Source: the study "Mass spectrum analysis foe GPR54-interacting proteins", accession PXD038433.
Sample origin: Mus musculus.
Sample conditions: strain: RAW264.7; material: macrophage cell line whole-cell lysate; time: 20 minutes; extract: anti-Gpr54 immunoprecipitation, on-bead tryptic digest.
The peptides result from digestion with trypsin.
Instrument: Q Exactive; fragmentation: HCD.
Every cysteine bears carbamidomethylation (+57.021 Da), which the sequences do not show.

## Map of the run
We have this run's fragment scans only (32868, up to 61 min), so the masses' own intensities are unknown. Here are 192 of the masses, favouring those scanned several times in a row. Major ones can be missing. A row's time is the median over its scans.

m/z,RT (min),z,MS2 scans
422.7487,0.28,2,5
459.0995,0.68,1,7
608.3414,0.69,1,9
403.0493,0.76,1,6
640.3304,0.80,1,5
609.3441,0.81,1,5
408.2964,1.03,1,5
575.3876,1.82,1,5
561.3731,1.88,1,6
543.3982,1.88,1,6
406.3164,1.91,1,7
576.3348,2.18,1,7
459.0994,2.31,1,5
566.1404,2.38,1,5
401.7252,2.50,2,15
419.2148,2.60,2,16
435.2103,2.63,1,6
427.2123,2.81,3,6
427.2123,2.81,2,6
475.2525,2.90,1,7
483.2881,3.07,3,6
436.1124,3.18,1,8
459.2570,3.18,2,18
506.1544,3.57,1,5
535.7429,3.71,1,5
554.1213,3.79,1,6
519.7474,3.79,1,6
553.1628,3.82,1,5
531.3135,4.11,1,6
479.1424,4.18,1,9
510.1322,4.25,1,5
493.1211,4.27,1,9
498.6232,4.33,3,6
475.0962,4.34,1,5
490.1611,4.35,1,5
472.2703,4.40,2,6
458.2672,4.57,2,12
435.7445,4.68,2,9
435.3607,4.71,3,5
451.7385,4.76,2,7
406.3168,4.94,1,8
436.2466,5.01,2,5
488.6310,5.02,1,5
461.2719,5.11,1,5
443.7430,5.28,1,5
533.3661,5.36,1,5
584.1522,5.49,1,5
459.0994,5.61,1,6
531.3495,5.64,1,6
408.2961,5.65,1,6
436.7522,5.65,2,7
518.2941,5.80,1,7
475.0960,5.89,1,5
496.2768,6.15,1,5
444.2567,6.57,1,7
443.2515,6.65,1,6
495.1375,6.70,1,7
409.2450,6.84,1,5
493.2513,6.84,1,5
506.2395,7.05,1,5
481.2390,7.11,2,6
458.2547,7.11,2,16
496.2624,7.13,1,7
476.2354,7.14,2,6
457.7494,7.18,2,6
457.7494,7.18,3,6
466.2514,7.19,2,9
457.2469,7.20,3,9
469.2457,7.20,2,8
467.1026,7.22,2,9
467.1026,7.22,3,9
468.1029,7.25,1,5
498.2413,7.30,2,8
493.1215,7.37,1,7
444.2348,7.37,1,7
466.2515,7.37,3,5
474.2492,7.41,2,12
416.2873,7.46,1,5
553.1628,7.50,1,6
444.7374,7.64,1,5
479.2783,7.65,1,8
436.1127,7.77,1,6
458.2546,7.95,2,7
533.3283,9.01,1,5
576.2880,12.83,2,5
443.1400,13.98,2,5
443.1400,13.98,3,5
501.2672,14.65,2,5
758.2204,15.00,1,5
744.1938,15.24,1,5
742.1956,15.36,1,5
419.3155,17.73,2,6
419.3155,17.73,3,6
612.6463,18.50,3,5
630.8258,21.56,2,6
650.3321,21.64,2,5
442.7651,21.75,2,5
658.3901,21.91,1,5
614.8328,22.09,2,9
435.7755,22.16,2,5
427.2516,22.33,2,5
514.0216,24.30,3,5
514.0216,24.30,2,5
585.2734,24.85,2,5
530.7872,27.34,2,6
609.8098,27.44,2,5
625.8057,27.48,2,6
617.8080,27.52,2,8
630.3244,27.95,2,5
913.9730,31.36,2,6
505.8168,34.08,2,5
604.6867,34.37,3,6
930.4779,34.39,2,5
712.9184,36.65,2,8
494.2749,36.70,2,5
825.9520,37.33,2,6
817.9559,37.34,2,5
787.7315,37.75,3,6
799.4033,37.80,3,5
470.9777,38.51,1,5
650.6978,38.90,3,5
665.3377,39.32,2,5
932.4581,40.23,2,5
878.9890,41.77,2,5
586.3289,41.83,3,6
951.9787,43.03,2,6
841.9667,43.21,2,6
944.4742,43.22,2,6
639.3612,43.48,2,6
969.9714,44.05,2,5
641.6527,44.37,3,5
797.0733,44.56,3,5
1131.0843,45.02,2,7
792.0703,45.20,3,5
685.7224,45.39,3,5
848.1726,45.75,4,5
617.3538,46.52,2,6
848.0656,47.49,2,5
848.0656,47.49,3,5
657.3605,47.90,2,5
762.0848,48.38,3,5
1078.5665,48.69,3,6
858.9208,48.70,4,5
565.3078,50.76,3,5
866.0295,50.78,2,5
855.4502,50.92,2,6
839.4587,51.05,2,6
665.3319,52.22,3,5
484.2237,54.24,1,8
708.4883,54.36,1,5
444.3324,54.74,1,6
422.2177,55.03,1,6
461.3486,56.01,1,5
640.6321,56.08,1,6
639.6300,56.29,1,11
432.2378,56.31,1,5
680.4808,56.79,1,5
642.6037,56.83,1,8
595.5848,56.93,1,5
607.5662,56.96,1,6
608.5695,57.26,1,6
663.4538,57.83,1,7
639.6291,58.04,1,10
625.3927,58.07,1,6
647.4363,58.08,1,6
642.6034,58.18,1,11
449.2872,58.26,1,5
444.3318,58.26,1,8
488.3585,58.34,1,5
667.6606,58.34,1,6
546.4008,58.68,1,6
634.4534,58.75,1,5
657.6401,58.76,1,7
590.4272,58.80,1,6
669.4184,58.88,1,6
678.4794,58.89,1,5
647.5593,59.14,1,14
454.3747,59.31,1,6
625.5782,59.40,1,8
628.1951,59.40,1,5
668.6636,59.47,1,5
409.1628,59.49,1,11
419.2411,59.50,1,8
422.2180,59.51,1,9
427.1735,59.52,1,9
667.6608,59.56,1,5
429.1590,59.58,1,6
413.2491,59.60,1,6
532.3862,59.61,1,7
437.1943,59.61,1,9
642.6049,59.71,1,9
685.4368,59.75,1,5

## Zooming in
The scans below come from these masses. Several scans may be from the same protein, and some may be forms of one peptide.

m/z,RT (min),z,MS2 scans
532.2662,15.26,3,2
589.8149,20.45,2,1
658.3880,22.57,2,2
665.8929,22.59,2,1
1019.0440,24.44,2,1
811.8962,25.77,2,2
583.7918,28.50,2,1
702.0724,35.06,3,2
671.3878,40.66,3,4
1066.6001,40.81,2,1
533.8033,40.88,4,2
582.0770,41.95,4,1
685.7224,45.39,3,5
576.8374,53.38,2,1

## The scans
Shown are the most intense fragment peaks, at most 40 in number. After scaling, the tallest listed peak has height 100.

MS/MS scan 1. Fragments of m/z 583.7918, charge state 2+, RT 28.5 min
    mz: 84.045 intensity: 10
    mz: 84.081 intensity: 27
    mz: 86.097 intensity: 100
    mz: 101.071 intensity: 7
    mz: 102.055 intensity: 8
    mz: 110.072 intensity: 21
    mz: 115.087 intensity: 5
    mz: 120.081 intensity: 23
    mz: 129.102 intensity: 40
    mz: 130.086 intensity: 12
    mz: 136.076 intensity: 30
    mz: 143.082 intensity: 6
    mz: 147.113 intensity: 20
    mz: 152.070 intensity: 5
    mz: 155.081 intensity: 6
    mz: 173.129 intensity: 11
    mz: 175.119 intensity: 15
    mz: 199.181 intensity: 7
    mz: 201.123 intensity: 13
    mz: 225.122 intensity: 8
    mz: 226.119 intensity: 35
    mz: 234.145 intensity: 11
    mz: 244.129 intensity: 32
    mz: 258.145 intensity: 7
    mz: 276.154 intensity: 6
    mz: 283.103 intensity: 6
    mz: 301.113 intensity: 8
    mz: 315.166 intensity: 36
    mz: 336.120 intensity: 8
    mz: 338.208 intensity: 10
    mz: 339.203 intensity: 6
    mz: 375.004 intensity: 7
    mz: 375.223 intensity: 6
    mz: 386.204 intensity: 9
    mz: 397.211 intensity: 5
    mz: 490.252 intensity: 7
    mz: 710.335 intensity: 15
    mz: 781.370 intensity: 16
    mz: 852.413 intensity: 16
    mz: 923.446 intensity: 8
Labelled peaks: {"y1": 147.113, "y2": 276.154, "y3": 375.223, "y4": 490.252, "y6": 710.335, "y7": 781.370, "y8": 852.413, "y9": 923.446, "b2": 244.129, "b3": 315.166, "b4": 386.204, "y1-H2O": 129.102, "y1-NH3": 130.086, "y2-H2O": 258.145, "b2-H2O": 226.119, "int(AA-CO)": 115.087, "int(AA)": 143.082, "int(GYD)": 336.120, "immonium E-H2O": 84.045, "immonium K-NH3": 84.081, "immonium L/I": 86.097, "immonium E": 102.055, "immonium Y": 136.076}
What it could be:
1) [Carbamyl]-SLAAAGYDVEK: 0.90
Protein: Histone H1.1 (H1-1, P43275)

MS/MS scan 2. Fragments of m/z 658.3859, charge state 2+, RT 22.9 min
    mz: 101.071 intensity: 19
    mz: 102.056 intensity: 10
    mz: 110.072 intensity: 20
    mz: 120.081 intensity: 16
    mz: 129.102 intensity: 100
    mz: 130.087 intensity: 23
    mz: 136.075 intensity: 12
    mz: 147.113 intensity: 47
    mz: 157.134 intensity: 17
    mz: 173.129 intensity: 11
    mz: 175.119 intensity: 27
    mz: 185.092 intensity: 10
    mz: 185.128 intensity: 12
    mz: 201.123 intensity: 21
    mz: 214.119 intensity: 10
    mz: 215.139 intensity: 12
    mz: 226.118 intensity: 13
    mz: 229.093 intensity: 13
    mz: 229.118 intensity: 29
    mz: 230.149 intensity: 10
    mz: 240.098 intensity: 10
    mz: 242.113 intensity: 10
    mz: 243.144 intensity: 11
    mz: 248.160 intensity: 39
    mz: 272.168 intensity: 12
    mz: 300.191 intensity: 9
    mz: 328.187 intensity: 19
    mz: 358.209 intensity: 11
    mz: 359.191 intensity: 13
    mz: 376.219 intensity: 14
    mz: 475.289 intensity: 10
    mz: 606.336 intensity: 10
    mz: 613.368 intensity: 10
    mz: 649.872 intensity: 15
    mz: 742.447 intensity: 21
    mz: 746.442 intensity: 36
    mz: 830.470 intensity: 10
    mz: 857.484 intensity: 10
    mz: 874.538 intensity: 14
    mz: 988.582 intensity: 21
Labelled peaks: {"y1": 147.113, "y2": 248.160, "y3": 376.219, "y4": 475.289, "y7": 746.442, "y8": 874.538, "y9": 988.582, "b2": 229.118, "b3": 328.187, "y1-H2O": 129.102, "y1-NH3": 130.087, "y2-H2O": 230.149, "y3-H2O": 358.209, "y3-NH3": 359.191, "a2": 201.123, "a3": 300.191, "p-NH3²⁺": 649.872, "int(VN)": 214.119, "int(TL)": 215.139, "int(NK)": 243.144, "immonium Q": 101.071}
What it could be:
1) [Formyl]-SLVNKGTLVQTK: 0.90
Protein: Histone H1.1 (H1-1, P43275)

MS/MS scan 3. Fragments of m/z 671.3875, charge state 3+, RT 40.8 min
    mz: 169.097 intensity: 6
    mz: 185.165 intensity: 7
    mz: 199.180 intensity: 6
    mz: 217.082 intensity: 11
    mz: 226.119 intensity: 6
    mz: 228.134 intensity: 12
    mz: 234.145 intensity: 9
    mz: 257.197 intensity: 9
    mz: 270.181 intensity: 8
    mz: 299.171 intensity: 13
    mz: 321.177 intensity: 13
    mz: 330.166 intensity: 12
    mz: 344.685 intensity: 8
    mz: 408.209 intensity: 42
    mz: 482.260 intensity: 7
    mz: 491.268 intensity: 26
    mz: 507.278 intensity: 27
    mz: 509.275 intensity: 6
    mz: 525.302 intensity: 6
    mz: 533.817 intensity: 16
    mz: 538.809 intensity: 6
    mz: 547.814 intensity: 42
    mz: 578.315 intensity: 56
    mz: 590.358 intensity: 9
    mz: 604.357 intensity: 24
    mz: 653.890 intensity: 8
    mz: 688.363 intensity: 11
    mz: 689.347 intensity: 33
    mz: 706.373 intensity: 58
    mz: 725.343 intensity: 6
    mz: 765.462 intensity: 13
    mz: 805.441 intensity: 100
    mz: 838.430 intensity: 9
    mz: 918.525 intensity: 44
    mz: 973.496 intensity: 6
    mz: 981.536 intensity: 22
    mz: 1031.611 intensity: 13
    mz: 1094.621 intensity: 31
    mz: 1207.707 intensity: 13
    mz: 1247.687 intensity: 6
Labelled peaks: {"y2": 234.145, "y3": 321.177, "y4": 408.209, "y5": 507.278, "y6": 578.315, "y7": 706.373, "y8": 805.441, "y9": 918.525, "y10": 1031.611, "y12": 1247.687, "b2": 257.197, "b8": 765.462, "b10": 981.536, "b10²⁺": 491.268, "b11": 1094.621, "b11²⁺": 547.814, "b12": 1207.707, "b12²⁺": 604.357, "b13²⁺": 653.890, "y7-H2O": 688.363, "y7-NH3": 689.347, "y7-H2O²⁺": 344.685, "b11-H2O²⁺": 538.809, "int(PA)": 169.097, "int(SE)": 217.082, "int(PAG)": 226.119, "int(VQ)": 228.134, "int(VQA)": 299.171, "int(SEL)": 330.166, "int(PAGPSV)": 509.275}
What it could be:
1) KKPAGPSVSELIVQAVSSSK: 0.99
Protein: Histone H1.1 (H1-1, P43275)

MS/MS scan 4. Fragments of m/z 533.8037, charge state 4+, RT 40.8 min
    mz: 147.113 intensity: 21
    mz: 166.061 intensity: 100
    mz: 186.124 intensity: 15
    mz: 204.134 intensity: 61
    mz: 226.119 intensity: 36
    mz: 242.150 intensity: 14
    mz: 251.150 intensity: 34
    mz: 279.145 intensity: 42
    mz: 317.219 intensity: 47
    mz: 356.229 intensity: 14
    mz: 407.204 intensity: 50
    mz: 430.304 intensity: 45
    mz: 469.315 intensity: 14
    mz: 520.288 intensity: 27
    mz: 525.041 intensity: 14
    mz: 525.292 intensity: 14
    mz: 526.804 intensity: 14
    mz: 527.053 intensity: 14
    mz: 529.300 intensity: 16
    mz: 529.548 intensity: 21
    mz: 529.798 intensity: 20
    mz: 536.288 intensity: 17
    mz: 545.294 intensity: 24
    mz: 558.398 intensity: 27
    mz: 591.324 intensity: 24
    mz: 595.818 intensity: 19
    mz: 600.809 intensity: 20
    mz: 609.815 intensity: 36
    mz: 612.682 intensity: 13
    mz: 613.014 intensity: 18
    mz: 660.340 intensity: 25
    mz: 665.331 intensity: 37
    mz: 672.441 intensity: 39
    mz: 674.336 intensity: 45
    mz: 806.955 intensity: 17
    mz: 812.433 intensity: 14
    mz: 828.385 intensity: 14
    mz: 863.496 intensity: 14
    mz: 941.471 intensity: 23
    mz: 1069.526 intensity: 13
Labelled peaks: {"y1": 147.113, "y2": 204.134, "y3": 317.219, "y4": 430.304, "y5": 558.398, "y6": 672.441, "y14²⁺": 806.955, "y15²⁺": 863.496, "b1": 166.061, "b2": 279.145, "b3": 407.204, "b4": 520.288, "b5": 591.324, "b9²⁺": 545.294, "b10²⁺": 609.815, "b11²⁺": 674.336, "y2-H2O": 186.124, "b9-H2O²⁺": 536.288, "b10-H2O²⁺": 600.809, "b11-H2O²⁺": 665.331, "a2": 251.150, "p-H2O⁴⁺": 529.300, "p-NH3⁴⁺": 529.548, "int(LQ)": 242.150, "int(LNK)": 356.229, "int(LNKL)": 469.315, "p-NH3⁴⁺ iso1": 529.798}
What it could be:
1) [Formyl]-HLQLAIRNDEELNKLLGK: 0.85
Protein: Histone H2A type 2-A (Hist2h2aa1, Q6GSS7) (or a close relative)

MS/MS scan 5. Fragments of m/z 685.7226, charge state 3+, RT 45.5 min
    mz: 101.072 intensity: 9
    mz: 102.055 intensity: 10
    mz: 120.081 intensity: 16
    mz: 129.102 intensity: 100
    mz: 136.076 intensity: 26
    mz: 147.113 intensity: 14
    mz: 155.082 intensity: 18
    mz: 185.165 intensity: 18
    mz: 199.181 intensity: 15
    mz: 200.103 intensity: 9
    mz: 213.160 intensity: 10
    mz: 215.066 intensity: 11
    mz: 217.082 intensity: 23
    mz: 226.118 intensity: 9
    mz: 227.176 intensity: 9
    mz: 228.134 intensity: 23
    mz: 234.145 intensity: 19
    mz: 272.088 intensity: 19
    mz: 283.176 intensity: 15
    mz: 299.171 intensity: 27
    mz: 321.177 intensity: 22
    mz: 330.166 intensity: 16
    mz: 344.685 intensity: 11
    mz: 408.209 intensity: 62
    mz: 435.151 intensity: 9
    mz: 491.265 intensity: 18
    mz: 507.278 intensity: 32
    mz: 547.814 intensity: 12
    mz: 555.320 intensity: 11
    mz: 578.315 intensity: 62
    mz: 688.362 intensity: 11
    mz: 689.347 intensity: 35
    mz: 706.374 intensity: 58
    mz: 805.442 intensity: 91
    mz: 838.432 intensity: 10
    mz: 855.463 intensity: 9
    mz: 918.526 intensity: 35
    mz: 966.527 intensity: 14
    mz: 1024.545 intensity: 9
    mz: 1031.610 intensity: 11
Relative to scan 3, the neutral mass is about 43.01 Da heavier. The peaks in common include that scan's y3, y4, y5, y6, y7, y8, y9 and y10. Moved by the same mass: that scan's b10 to 1024.545.
Labelled peaks: {"y1": 147.113, "y2": 234.145, "y3": 321.177, "y4": 408.209, "y5": 507.278, "y6": 578.315, "y7": 706.374, "y8": 805.442, "y9": 918.526, "y10": 1031.610, "b10": 1024.545, "y1-H2O": 129.102, "y7-H2O": 688.362, "y7-NH3": 689.347, "y7-H2O²⁺": 344.685, "b2-NH3": 283.176, "int(GP)": 155.082, "int(IV-CO)": 185.165, "int(LI-CO)": 199.181, "int(QA)": 200.103, "int(IV)": 213.160, "int(SE)": 217.082, "int(PAG)": 226.118, "int(LI)": 227.176, "int(VQ)": 228.134, "int(VQA)": 299.171, "int(SEL)": 330.166, "immonium Q": 101.072, "immonium E": 102.055}
What it could be:
1) [Carbamyl]-KKPAGPSVSELIVQAVSSSK: 0.55
2) KK[Carbamyl]PAGPSVSELIVQAVSSSK: 0.20
3) K[Carbamyl]KPAGPSVSELIVQAVSSSK: 0.15
Protein: Histone H1.1 (H1-1, P43275)

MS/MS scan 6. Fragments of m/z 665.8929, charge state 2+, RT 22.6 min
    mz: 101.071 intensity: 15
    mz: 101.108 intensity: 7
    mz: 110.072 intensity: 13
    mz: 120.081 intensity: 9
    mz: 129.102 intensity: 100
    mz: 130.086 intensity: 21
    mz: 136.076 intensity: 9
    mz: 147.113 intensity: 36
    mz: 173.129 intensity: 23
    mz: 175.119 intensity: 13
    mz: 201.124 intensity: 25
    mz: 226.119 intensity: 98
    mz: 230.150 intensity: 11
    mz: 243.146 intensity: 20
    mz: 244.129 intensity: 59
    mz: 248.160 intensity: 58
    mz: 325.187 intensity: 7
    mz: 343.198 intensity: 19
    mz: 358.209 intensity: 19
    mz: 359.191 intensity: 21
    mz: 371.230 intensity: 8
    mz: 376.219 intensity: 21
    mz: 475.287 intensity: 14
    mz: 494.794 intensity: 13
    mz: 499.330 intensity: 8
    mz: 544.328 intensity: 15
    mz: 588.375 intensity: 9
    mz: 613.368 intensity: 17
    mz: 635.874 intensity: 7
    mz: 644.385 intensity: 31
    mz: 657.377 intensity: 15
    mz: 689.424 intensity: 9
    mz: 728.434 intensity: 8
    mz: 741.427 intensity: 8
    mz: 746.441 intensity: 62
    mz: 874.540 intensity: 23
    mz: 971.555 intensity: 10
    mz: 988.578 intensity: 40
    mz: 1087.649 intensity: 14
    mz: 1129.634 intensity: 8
Relative to scan 2, the neutral mass is about 15.01 Da heavier. The peaks in common include that scan's y1, y2, y3, y4, y7, y8 and y9. Shifted by that mass: that scan's b2 to 244.129, b3 to 343.198.
Labelled peaks: {"y1": 147.113, "y2": 248.160, "y3": 376.219, "y4": 475.287, "y5": 588.375, "y6": 689.424, "y7": 746.441, "y8": 874.540, "y9": 988.578, "y9²⁺": 494.794, "y10": 1087.649, "y10²⁺": 544.328, "b2": 244.129, "b3": 343.198, "y1-H2O": 129.102, "y1-NH3": 130.086, "y2-H2O": 230.150, "y3-H2O": 358.209, "y3-NH3": 359.191, "y7-H2O": 728.434, "y9-NH3": 971.555, "b2-H2O": 226.119, "b3-H2O": 325.187, "p-NH3²⁺": 657.377, "int(NK)": 243.146, "int(GTLV)": 371.230, "immonium Q": 101.071, "immonium K": 101.108}
What it could be:
1) [Carbamyl]-SLVNKGTLVQTK: 0.90
Protein: Histone H1.1 (H1-1, P43275)

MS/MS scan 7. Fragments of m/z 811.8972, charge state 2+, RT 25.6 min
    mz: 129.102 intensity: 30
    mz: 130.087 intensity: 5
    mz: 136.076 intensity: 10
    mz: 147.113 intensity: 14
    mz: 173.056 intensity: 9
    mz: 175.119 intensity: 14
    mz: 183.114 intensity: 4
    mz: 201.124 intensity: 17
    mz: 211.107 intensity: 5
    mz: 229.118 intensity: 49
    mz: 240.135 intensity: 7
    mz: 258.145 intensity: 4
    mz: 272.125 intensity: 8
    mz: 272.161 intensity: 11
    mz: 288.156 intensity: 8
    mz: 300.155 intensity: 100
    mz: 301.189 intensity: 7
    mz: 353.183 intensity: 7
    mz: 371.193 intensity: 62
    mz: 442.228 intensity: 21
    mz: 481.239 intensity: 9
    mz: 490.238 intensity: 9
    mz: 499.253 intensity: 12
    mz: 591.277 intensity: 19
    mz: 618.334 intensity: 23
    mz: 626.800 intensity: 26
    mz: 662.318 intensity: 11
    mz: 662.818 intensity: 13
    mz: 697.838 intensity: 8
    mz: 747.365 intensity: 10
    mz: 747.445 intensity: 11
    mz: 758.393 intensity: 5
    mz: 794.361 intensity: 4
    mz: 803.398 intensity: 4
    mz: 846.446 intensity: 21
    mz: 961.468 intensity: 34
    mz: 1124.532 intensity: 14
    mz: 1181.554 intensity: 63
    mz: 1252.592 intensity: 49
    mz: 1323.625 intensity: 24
Labelled peaks: {"y1": 175.119, "y4": 490.238, "y5": 618.334, "y7": 846.446, "y8": 961.468, "y8²⁺": 481.239, "y9": 1124.532, "y10": 1181.554, "y10²⁺": 591.277, "y11": 1252.592, "y11²⁺": 626.800, "y12": 1323.625, "y13²⁺": 697.838, "b2": 229.118, "b3": 300.155, "b4": 371.193, "b5": 442.228, "b6": 499.253, "b7": 662.318, "b2-H2O": 211.107, "b4-H2O": 353.183, "a2": 201.124, "a3": 272.161, "int(EK-H2O)": 240.135, "int(EK)": 258.145, "immonium Y": 136.076}
What it could be:
1) [Formyl]-SLAAAGYDVEKNNSR: 0.90
Protein: Histone H1.1 (H1-1, P43275)

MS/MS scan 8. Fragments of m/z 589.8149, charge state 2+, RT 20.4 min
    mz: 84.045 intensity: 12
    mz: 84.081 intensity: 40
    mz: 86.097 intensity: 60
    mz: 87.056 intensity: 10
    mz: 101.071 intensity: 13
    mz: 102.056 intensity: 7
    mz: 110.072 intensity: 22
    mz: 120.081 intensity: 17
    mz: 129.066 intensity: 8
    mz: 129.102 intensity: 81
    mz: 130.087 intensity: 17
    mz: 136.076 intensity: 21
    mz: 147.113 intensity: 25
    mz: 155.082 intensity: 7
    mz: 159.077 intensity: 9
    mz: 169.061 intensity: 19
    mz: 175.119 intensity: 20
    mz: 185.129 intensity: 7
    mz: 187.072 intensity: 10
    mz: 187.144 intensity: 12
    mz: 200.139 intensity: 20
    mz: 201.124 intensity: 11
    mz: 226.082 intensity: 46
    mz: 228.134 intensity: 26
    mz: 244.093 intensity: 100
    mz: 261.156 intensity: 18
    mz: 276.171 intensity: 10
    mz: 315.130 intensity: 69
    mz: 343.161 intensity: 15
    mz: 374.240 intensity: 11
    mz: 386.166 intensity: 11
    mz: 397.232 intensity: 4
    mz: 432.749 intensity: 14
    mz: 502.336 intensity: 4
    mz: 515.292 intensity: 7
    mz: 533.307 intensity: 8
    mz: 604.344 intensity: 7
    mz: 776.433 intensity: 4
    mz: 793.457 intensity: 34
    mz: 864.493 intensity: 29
Labelled peaks: {"y1": 147.113, "y2": 261.156, "y3": 374.240, "y4": 502.336, "y7": 793.457, "y7²⁺": 397.232, "y8": 864.493, "y8²⁺": 432.749, "b2": 187.072, "b3": 244.093, "b4": 315.130, "b5": 386.166, "y1-H2O": 129.102, "y1-NH3": 130.087, "y7-NH3": 776.433, "b2-H2O": 169.061, "b3-H2O": 226.082, "a2": 159.077, "int(GA-CO)": 101.071, "int(GA)": 129.066, "int(LN-CO)": 200.139, "int(LN)": 228.134, "int(FK)": 276.171, "immonium K-NH3": 84.081, "immonium L/I": 86.097, "immonium N": 87.056, "immonium F": 120.081}
What it could be:
1) [Formyl]-GTGAAGSFKLNK: 0.90
Protein: Histone H1.1 (H1-1, P43275)

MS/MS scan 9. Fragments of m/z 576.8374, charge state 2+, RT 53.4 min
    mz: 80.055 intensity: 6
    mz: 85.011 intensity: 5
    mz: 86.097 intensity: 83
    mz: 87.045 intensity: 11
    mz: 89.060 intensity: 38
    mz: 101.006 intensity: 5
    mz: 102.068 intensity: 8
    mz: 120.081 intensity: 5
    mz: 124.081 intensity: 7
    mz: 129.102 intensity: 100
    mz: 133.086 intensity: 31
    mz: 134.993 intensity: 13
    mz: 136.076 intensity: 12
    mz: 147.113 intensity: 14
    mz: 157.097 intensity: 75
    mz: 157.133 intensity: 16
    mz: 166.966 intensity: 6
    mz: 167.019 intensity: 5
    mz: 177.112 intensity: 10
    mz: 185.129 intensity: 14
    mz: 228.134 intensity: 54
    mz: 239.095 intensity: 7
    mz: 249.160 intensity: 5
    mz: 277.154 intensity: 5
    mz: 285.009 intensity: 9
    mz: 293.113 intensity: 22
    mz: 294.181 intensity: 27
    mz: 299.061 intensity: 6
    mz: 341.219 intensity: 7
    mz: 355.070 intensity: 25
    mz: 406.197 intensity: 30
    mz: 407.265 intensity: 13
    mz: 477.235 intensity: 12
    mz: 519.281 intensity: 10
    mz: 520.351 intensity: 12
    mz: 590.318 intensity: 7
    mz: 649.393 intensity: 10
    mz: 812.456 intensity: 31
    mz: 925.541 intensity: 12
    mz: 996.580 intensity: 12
Labelled peaks: {"y1": 147.113, "y2": 294.181, "y3": 407.265, "y4": 520.351, "y5": 649.393, "y6": 812.456, "y7": 925.541, "y8": 996.580, "b1": 157.097, "b2": 228.134, "b3": 341.219, "y2-NH3": 277.154, "a1": 129.102, "int(AI-CO)": 157.133, "int(AI)": 185.129, "int(YE)": 293.113, "int(IYE)": 406.197, "int(AIYE)": 477.235, "int(IYEL)": 519.281, "immonium L/I": 86.097, "immonium F": 120.081, "immonium Y": 136.076}
What it could be:
1) [Carbamyl]-IAIYELLFK: 0.90
Protein: Small ribosomal subunit protein eS10 (Rps10, P63325)

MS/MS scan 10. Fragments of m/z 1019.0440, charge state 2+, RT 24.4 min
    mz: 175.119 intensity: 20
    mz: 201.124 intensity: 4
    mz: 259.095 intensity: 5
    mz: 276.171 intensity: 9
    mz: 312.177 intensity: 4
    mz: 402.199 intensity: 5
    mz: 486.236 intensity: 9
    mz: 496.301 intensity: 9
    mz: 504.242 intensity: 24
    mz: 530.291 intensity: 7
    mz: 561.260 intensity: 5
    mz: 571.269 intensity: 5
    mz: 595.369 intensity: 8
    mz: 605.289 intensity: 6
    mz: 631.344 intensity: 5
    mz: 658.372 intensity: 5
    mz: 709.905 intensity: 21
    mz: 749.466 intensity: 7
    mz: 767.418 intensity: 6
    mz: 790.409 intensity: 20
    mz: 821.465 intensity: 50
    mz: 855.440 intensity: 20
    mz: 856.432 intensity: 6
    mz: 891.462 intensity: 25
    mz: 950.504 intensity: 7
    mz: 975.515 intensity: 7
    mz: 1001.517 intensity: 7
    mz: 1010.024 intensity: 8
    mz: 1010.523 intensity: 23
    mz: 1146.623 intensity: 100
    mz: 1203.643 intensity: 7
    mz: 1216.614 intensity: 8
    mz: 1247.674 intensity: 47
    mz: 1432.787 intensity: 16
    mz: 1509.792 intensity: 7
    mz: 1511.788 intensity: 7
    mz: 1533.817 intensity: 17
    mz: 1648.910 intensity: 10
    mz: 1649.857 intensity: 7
Labelled peaks: {"y1": 175.119, "y2": 312.177, "y4": 496.301, "y5": 595.369, "y7": 821.465, "y8": 950.504, "y10": 1146.623, "y11": 1247.674, "y13": 1432.787, "y14": 1533.817, "y14²⁺": 767.418, "b4": 504.242, "b5": 605.289, "b7": 790.409, "b8": 891.462, "b11": 1216.614, "b4-H2O": 486.236, "p-H2O²⁺": 1010.024, "p-NH3²⁺": 1010.523, "int(FK)": 276.171, "int(KDTG)": 402.199}
What it could be:
1) [Acetyl]-AFKDTGKTPVEPEVAIHR: 0.99
Protein: Small ribosomal subunit protein uS10 (Rps20, P60867)

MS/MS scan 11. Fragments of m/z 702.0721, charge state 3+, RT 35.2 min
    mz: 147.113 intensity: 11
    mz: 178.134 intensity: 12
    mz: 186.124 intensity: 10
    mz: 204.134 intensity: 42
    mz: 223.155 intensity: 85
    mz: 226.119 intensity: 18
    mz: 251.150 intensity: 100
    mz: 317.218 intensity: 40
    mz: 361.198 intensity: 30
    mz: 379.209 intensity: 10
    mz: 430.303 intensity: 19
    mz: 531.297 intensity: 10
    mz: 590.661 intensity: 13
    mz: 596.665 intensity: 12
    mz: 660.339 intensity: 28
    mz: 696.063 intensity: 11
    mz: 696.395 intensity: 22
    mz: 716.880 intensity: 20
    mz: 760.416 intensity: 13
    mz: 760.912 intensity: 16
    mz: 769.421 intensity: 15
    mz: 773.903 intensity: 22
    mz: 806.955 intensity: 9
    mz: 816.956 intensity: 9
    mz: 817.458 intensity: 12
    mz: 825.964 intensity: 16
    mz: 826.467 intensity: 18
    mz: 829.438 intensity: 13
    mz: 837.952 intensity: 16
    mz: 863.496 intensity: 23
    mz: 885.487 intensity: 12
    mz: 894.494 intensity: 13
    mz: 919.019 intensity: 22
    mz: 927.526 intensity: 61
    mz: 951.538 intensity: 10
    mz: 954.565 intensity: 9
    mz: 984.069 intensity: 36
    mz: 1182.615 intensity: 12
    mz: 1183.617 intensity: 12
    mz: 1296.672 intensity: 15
Against scan 4, this peptide measures about 27.99 Da lighter. Recurring here: that scan's y1, y2, y3, y4, y14²⁺ and y15²⁺. Moved by the same mass, divided by the ion's charge: that scan's b2 to 251.150, b3 to 379.209, b9²⁺ to 531.297, b11²⁺ to 660.339.
Labelled peaks: {"y1": 147.113, "y2": 204.134, "y3": 317.218, "y4": 430.303, "y14²⁺": 806.955, "y15²⁺": 863.496, "y16²⁺": 927.526, "y17²⁺": 984.069, "b2": 251.150, "b3": 379.209, "b9²⁺": 531.297, "b11²⁺": 660.339, "b12²⁺": 716.880, "b13²⁺": 773.903, "b14²⁺": 837.952, "b15²⁺": 894.494, "y2-H2O": 186.124, "y16-NH3²⁺": 919.019, "b3-H2O": 361.198, "b14-NH3²⁺": 829.438, "b15-H2O²⁺": 885.487, "a2": 223.155, "p-H2O³⁺": 696.063, "p-NH3³⁺": 696.395}
What it could be:
1) HLQLAIRNDEELNKLLGK: 0.99
Protein: Histone H2A type 2-A (Hist2h2aa1, Q6GSS7) (or a close relative)

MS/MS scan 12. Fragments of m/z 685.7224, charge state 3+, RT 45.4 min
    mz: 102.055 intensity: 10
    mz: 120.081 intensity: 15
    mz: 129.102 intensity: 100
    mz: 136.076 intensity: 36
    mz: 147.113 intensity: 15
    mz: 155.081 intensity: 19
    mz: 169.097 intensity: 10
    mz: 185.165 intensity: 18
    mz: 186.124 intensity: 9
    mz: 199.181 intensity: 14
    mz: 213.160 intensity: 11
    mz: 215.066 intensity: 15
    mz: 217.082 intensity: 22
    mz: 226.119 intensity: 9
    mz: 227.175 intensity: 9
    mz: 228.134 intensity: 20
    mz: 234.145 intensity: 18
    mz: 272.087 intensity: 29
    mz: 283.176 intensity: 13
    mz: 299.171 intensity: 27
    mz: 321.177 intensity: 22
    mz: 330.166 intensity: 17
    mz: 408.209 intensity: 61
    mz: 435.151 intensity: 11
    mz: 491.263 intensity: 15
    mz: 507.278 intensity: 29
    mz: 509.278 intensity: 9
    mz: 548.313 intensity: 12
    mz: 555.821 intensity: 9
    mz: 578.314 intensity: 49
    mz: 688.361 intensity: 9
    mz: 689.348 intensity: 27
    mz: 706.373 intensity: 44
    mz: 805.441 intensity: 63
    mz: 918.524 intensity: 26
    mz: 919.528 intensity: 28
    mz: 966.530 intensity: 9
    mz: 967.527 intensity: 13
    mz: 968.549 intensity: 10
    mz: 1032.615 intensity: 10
Labelled peaks: -
What it could be: no reliable match

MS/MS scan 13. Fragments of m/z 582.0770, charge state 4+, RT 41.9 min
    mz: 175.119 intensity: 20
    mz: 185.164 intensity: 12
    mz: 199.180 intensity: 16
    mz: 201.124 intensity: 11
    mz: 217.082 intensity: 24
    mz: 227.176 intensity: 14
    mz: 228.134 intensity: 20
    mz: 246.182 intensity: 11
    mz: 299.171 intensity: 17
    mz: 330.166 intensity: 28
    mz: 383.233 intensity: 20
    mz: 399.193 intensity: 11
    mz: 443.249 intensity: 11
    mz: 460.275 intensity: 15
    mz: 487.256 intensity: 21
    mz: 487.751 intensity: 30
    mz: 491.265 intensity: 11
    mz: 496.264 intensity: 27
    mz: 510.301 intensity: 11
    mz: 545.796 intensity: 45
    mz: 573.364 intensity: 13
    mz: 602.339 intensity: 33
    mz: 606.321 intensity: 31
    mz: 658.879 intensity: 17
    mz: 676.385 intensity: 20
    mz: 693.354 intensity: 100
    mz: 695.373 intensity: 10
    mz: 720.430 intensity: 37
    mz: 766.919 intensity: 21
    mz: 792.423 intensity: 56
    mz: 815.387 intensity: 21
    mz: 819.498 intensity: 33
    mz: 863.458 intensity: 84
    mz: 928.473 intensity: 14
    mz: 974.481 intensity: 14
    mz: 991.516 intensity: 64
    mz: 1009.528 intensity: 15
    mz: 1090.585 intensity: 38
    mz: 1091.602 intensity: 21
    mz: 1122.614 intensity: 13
Labelled peaks: {"y1": 175.119, "y5": 606.321, "y6": 693.354, "y7": 792.423, "y8": 863.458, "y9": 991.516, "y9²⁺": 496.264, "y10": 1090.585, "y10²⁺": 545.796, "y11²⁺": 602.339, "y12²⁺": 658.879, "y14²⁺": 766.919, "b5": 510.301, "b10": 1009.528, "b11": 1122.614, "y9-H2O²⁺": 487.256, "y9-NH3²⁺": 487.751, "int(LI-CO)": 199.180, "int(SE)": 217.082, "int(LI)": 227.176, "int(VQ)": 228.134, "int(VQA)": 299.171, "int(SEL)": 330.166, "int(SELI)": 443.249}
What it could be:
1) KK[Formyl]PAGPSVSELIVQAVSSSKER: 0.50
2) [Formyl]-KKPAGPSVSELIVQAVSSSKER: 0.20
3) K[Formyl]KPAGPSVSELIVQAVSSSKER: 0.15
Protein: Histone H1.1 (H1-1, P43275)

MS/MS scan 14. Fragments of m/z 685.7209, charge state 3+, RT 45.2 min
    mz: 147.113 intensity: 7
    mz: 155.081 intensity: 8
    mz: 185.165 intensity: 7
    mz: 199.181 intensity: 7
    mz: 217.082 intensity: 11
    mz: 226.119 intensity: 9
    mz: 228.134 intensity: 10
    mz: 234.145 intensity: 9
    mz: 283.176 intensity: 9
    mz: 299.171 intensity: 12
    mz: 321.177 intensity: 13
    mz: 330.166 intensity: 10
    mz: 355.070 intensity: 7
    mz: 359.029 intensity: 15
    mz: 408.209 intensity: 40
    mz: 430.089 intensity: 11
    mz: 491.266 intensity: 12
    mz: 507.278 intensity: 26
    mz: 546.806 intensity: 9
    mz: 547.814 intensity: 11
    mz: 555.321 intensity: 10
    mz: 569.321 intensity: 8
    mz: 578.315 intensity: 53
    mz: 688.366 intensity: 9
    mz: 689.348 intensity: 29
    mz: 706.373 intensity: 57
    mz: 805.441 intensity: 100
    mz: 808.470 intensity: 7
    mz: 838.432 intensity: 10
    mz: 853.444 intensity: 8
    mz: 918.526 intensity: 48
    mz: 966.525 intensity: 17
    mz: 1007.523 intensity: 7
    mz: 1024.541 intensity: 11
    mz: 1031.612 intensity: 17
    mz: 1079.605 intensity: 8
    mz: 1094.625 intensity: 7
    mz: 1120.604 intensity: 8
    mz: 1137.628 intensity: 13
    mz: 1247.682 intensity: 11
Relative to scan 3, the neutral mass is about 43.00 Da heavier. Shared peaks include that scan's y4, y5, y6, y7, y8, y9, y10 and y12. Shifted by that mass, divided by the ion's charge: that scan's b8 to 808.470, b10 to 1024.541, b11 to 1137.628, b11²⁺ to 569.321.
Labelled peaks: {"y1": 147.113, "y2": 234.145, "y3": 321.177, "y4": 408.209, "y5": 507.278, "y6": 578.315, "y7": 706.373, "y8": 805.441, "y9": 918.526, "y10": 1031.612, "y12": 1247.682, "b8": 808.470, "b10": 1024.541, "b11": 1137.628, "b11²⁺": 569.321, "y7-H2O": 688.366, "y7-NH3": 689.348, "b2-NH3": 283.176, "b10-NH3": 1007.523, "b11-NH3": 1120.604, "int(GP)": 155.081, "int(SE)": 217.082, "int(PAG)": 226.119, "int(VQ)": 228.134, "int(VQA)": 299.171, "int(SEL)": 330.166}
What it could be:
1) [Carbamyl]-KKPAGPSVSELIVQAVSSSK: 0.70
2) KK[Carbamyl]PAGPSVSELIVQAVSSSK: 0.10
3) K[Carbamyl]KPAGPSVSELIVQAVSSSK: 0.05
Protein: Histone H1.1 (H1-1, P43275)

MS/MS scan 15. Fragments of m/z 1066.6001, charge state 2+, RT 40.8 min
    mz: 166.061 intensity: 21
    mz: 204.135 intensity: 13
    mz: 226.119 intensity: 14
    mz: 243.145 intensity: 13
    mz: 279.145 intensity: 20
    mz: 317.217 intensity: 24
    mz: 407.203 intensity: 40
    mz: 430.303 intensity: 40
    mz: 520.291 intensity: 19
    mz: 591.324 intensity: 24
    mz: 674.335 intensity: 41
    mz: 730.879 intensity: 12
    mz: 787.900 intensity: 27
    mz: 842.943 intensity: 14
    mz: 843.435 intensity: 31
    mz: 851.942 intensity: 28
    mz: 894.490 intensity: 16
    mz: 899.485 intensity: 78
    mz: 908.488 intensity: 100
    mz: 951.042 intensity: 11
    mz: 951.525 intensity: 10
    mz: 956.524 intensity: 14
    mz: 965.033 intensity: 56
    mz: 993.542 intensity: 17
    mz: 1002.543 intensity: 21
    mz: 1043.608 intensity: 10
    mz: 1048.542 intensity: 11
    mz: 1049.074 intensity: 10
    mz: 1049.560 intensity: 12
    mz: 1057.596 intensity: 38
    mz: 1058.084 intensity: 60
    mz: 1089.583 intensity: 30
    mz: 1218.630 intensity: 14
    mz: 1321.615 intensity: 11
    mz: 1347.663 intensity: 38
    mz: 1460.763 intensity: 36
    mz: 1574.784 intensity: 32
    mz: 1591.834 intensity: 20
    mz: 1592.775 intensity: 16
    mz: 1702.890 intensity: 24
Same neutral mass as scan 4, at another charge and at about the same time. Shared peaks include scan 4's b2, b3, b4, b5, b11²⁺, y2, y3 and y4.
Labelled peaks: {"y2": 204.135, "y3": 317.217, "y4": 430.303, "y9": 1043.608, "b1": 166.061, "b2": 279.145, "b3": 407.203, "b4": 520.291, "b5": 591.324, "b9": 1089.583, "b10": 1218.630, "b11": 1347.663, "b11²⁺": 674.335, "b12": 1460.763, "b12²⁺": 730.879, "b13": 1574.784, "b13²⁺": 787.900, "b14": 1702.890, "b14²⁺": 851.942, "b15²⁺": 908.488, "b16²⁺": 965.033, "b17²⁺": 993.542, "b14-H2O²⁺": 842.943, "b14-NH3²⁺": 843.435, "b15-H2O²⁺": 899.485, "p-H2O²⁺": 1057.596, "p-NH3²⁺": 1058.084, "int(NK)": 243.145}
What it could be:
1) [Formyl]-HLQLAIRNDEELNKLLGK: 0.90
Protein: Histone H2A type 2-A (Hist2h2aa1, Q6GSS7) (or a close relative)

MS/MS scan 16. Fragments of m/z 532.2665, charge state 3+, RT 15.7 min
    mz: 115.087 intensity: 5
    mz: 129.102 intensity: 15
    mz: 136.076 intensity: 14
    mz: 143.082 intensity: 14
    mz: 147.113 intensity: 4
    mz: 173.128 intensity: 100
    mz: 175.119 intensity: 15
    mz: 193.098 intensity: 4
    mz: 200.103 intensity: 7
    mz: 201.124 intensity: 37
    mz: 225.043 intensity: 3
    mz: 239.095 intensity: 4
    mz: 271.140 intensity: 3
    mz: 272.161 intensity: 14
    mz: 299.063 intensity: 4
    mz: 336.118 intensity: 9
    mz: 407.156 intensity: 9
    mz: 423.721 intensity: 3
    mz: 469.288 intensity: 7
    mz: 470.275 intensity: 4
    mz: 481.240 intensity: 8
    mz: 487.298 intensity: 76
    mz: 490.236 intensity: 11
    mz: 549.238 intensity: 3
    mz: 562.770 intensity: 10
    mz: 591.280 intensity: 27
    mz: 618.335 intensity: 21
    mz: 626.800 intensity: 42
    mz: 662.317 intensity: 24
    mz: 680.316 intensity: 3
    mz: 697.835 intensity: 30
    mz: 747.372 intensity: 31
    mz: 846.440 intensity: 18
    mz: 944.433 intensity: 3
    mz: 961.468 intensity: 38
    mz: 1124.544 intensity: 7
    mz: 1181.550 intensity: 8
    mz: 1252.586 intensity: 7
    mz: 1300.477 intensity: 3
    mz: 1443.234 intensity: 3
Compared with scan 7, this peptide measures about 28.00 Da lighter. Recurring here: scan 7's y8, y8²⁺, y9, y10, y10²⁺, y11, y11²⁺ and y13²⁺. Shifted by that mass: scan 7's b3 to 272.161.
Labelled peaks: {"y1": 175.119, "y4": 490.236, "y5": 618.335, "y6": 747.372, "y7": 846.440, "y7²⁺": 423.721, "y8": 961.468, "y8²⁺": 481.240, "y9": 1124.544, "y9²⁺": 562.770, "y10": 1181.550, "y10²⁺": 591.280, "y11": 1252.586, "y11²⁺": 626.800, "y12²⁺": 662.317, "y13²⁺": 697.835, "b2": 201.124, "b3": 272.161, "y8-NH3": 944.433, "a2": 173.128, "int(AA-CO)": 115.087, "int(AA)": 143.082, "int(AAG)": 200.103, "int(AAAG)": 271.140, "int(GYD)": 336.118, "int(AGYD)": 407.156, "immonium Y": 136.076}
What it could be:
1) SLAAAGYDVEKNNSR: 0.99
Protein: Histone H1.1 (H1-1, P43275)

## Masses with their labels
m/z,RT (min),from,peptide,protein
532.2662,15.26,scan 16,SLAAAGYDVEKNNSR,H1-1
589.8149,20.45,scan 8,[Formyl]-GTGAAGSFKLNK,H1-1
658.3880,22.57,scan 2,[Formyl]-SLVNKGTLVQTK,H1-1
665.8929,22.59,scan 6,[Carbamyl]-SLVNKGTLVQTK,H1-1
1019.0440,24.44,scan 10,[Acetyl]-AFKDTGKTPVEPEVAIHR,Rps20
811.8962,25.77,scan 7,[Formyl]-SLAAAGYDVEKNNSR,H1-1
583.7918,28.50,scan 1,[Carbamyl]-SLAAAGYDVEK,H1-1
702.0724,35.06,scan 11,HLQLAIRNDEELNKLLGK,Hist2h2aa1 (or a close relative)
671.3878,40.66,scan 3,KKPAGPSVSELIVQAVSSSK,H1-1
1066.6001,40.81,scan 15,[Formyl]-HLQLAIRNDEELNKLLGK,Hist2h2aa1 (or a close relative)
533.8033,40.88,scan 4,[Formyl]-HLQLAIRNDEELNKLLGK,Hist2h2aa1 (or a close relative)
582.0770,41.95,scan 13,KK[Formyl]PAGPSVSELIVQAVSSSKER (site uncertain),H1-1
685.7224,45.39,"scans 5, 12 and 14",[Carbamyl]-KKPAGPSVSELIVQAVSSSK (site uncertain),H1-1
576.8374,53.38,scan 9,[Carbamyl]-IAIYELLFK,Rps10

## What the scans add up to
- Scans 1, 2, 3, 5, 6, 7, 8, 13, 14 and 16: 6 peptides of Histone H1.1 (H1-1, P43275). These scans cover residues 35-56, 67-81 and 88-111 of its 213 residues.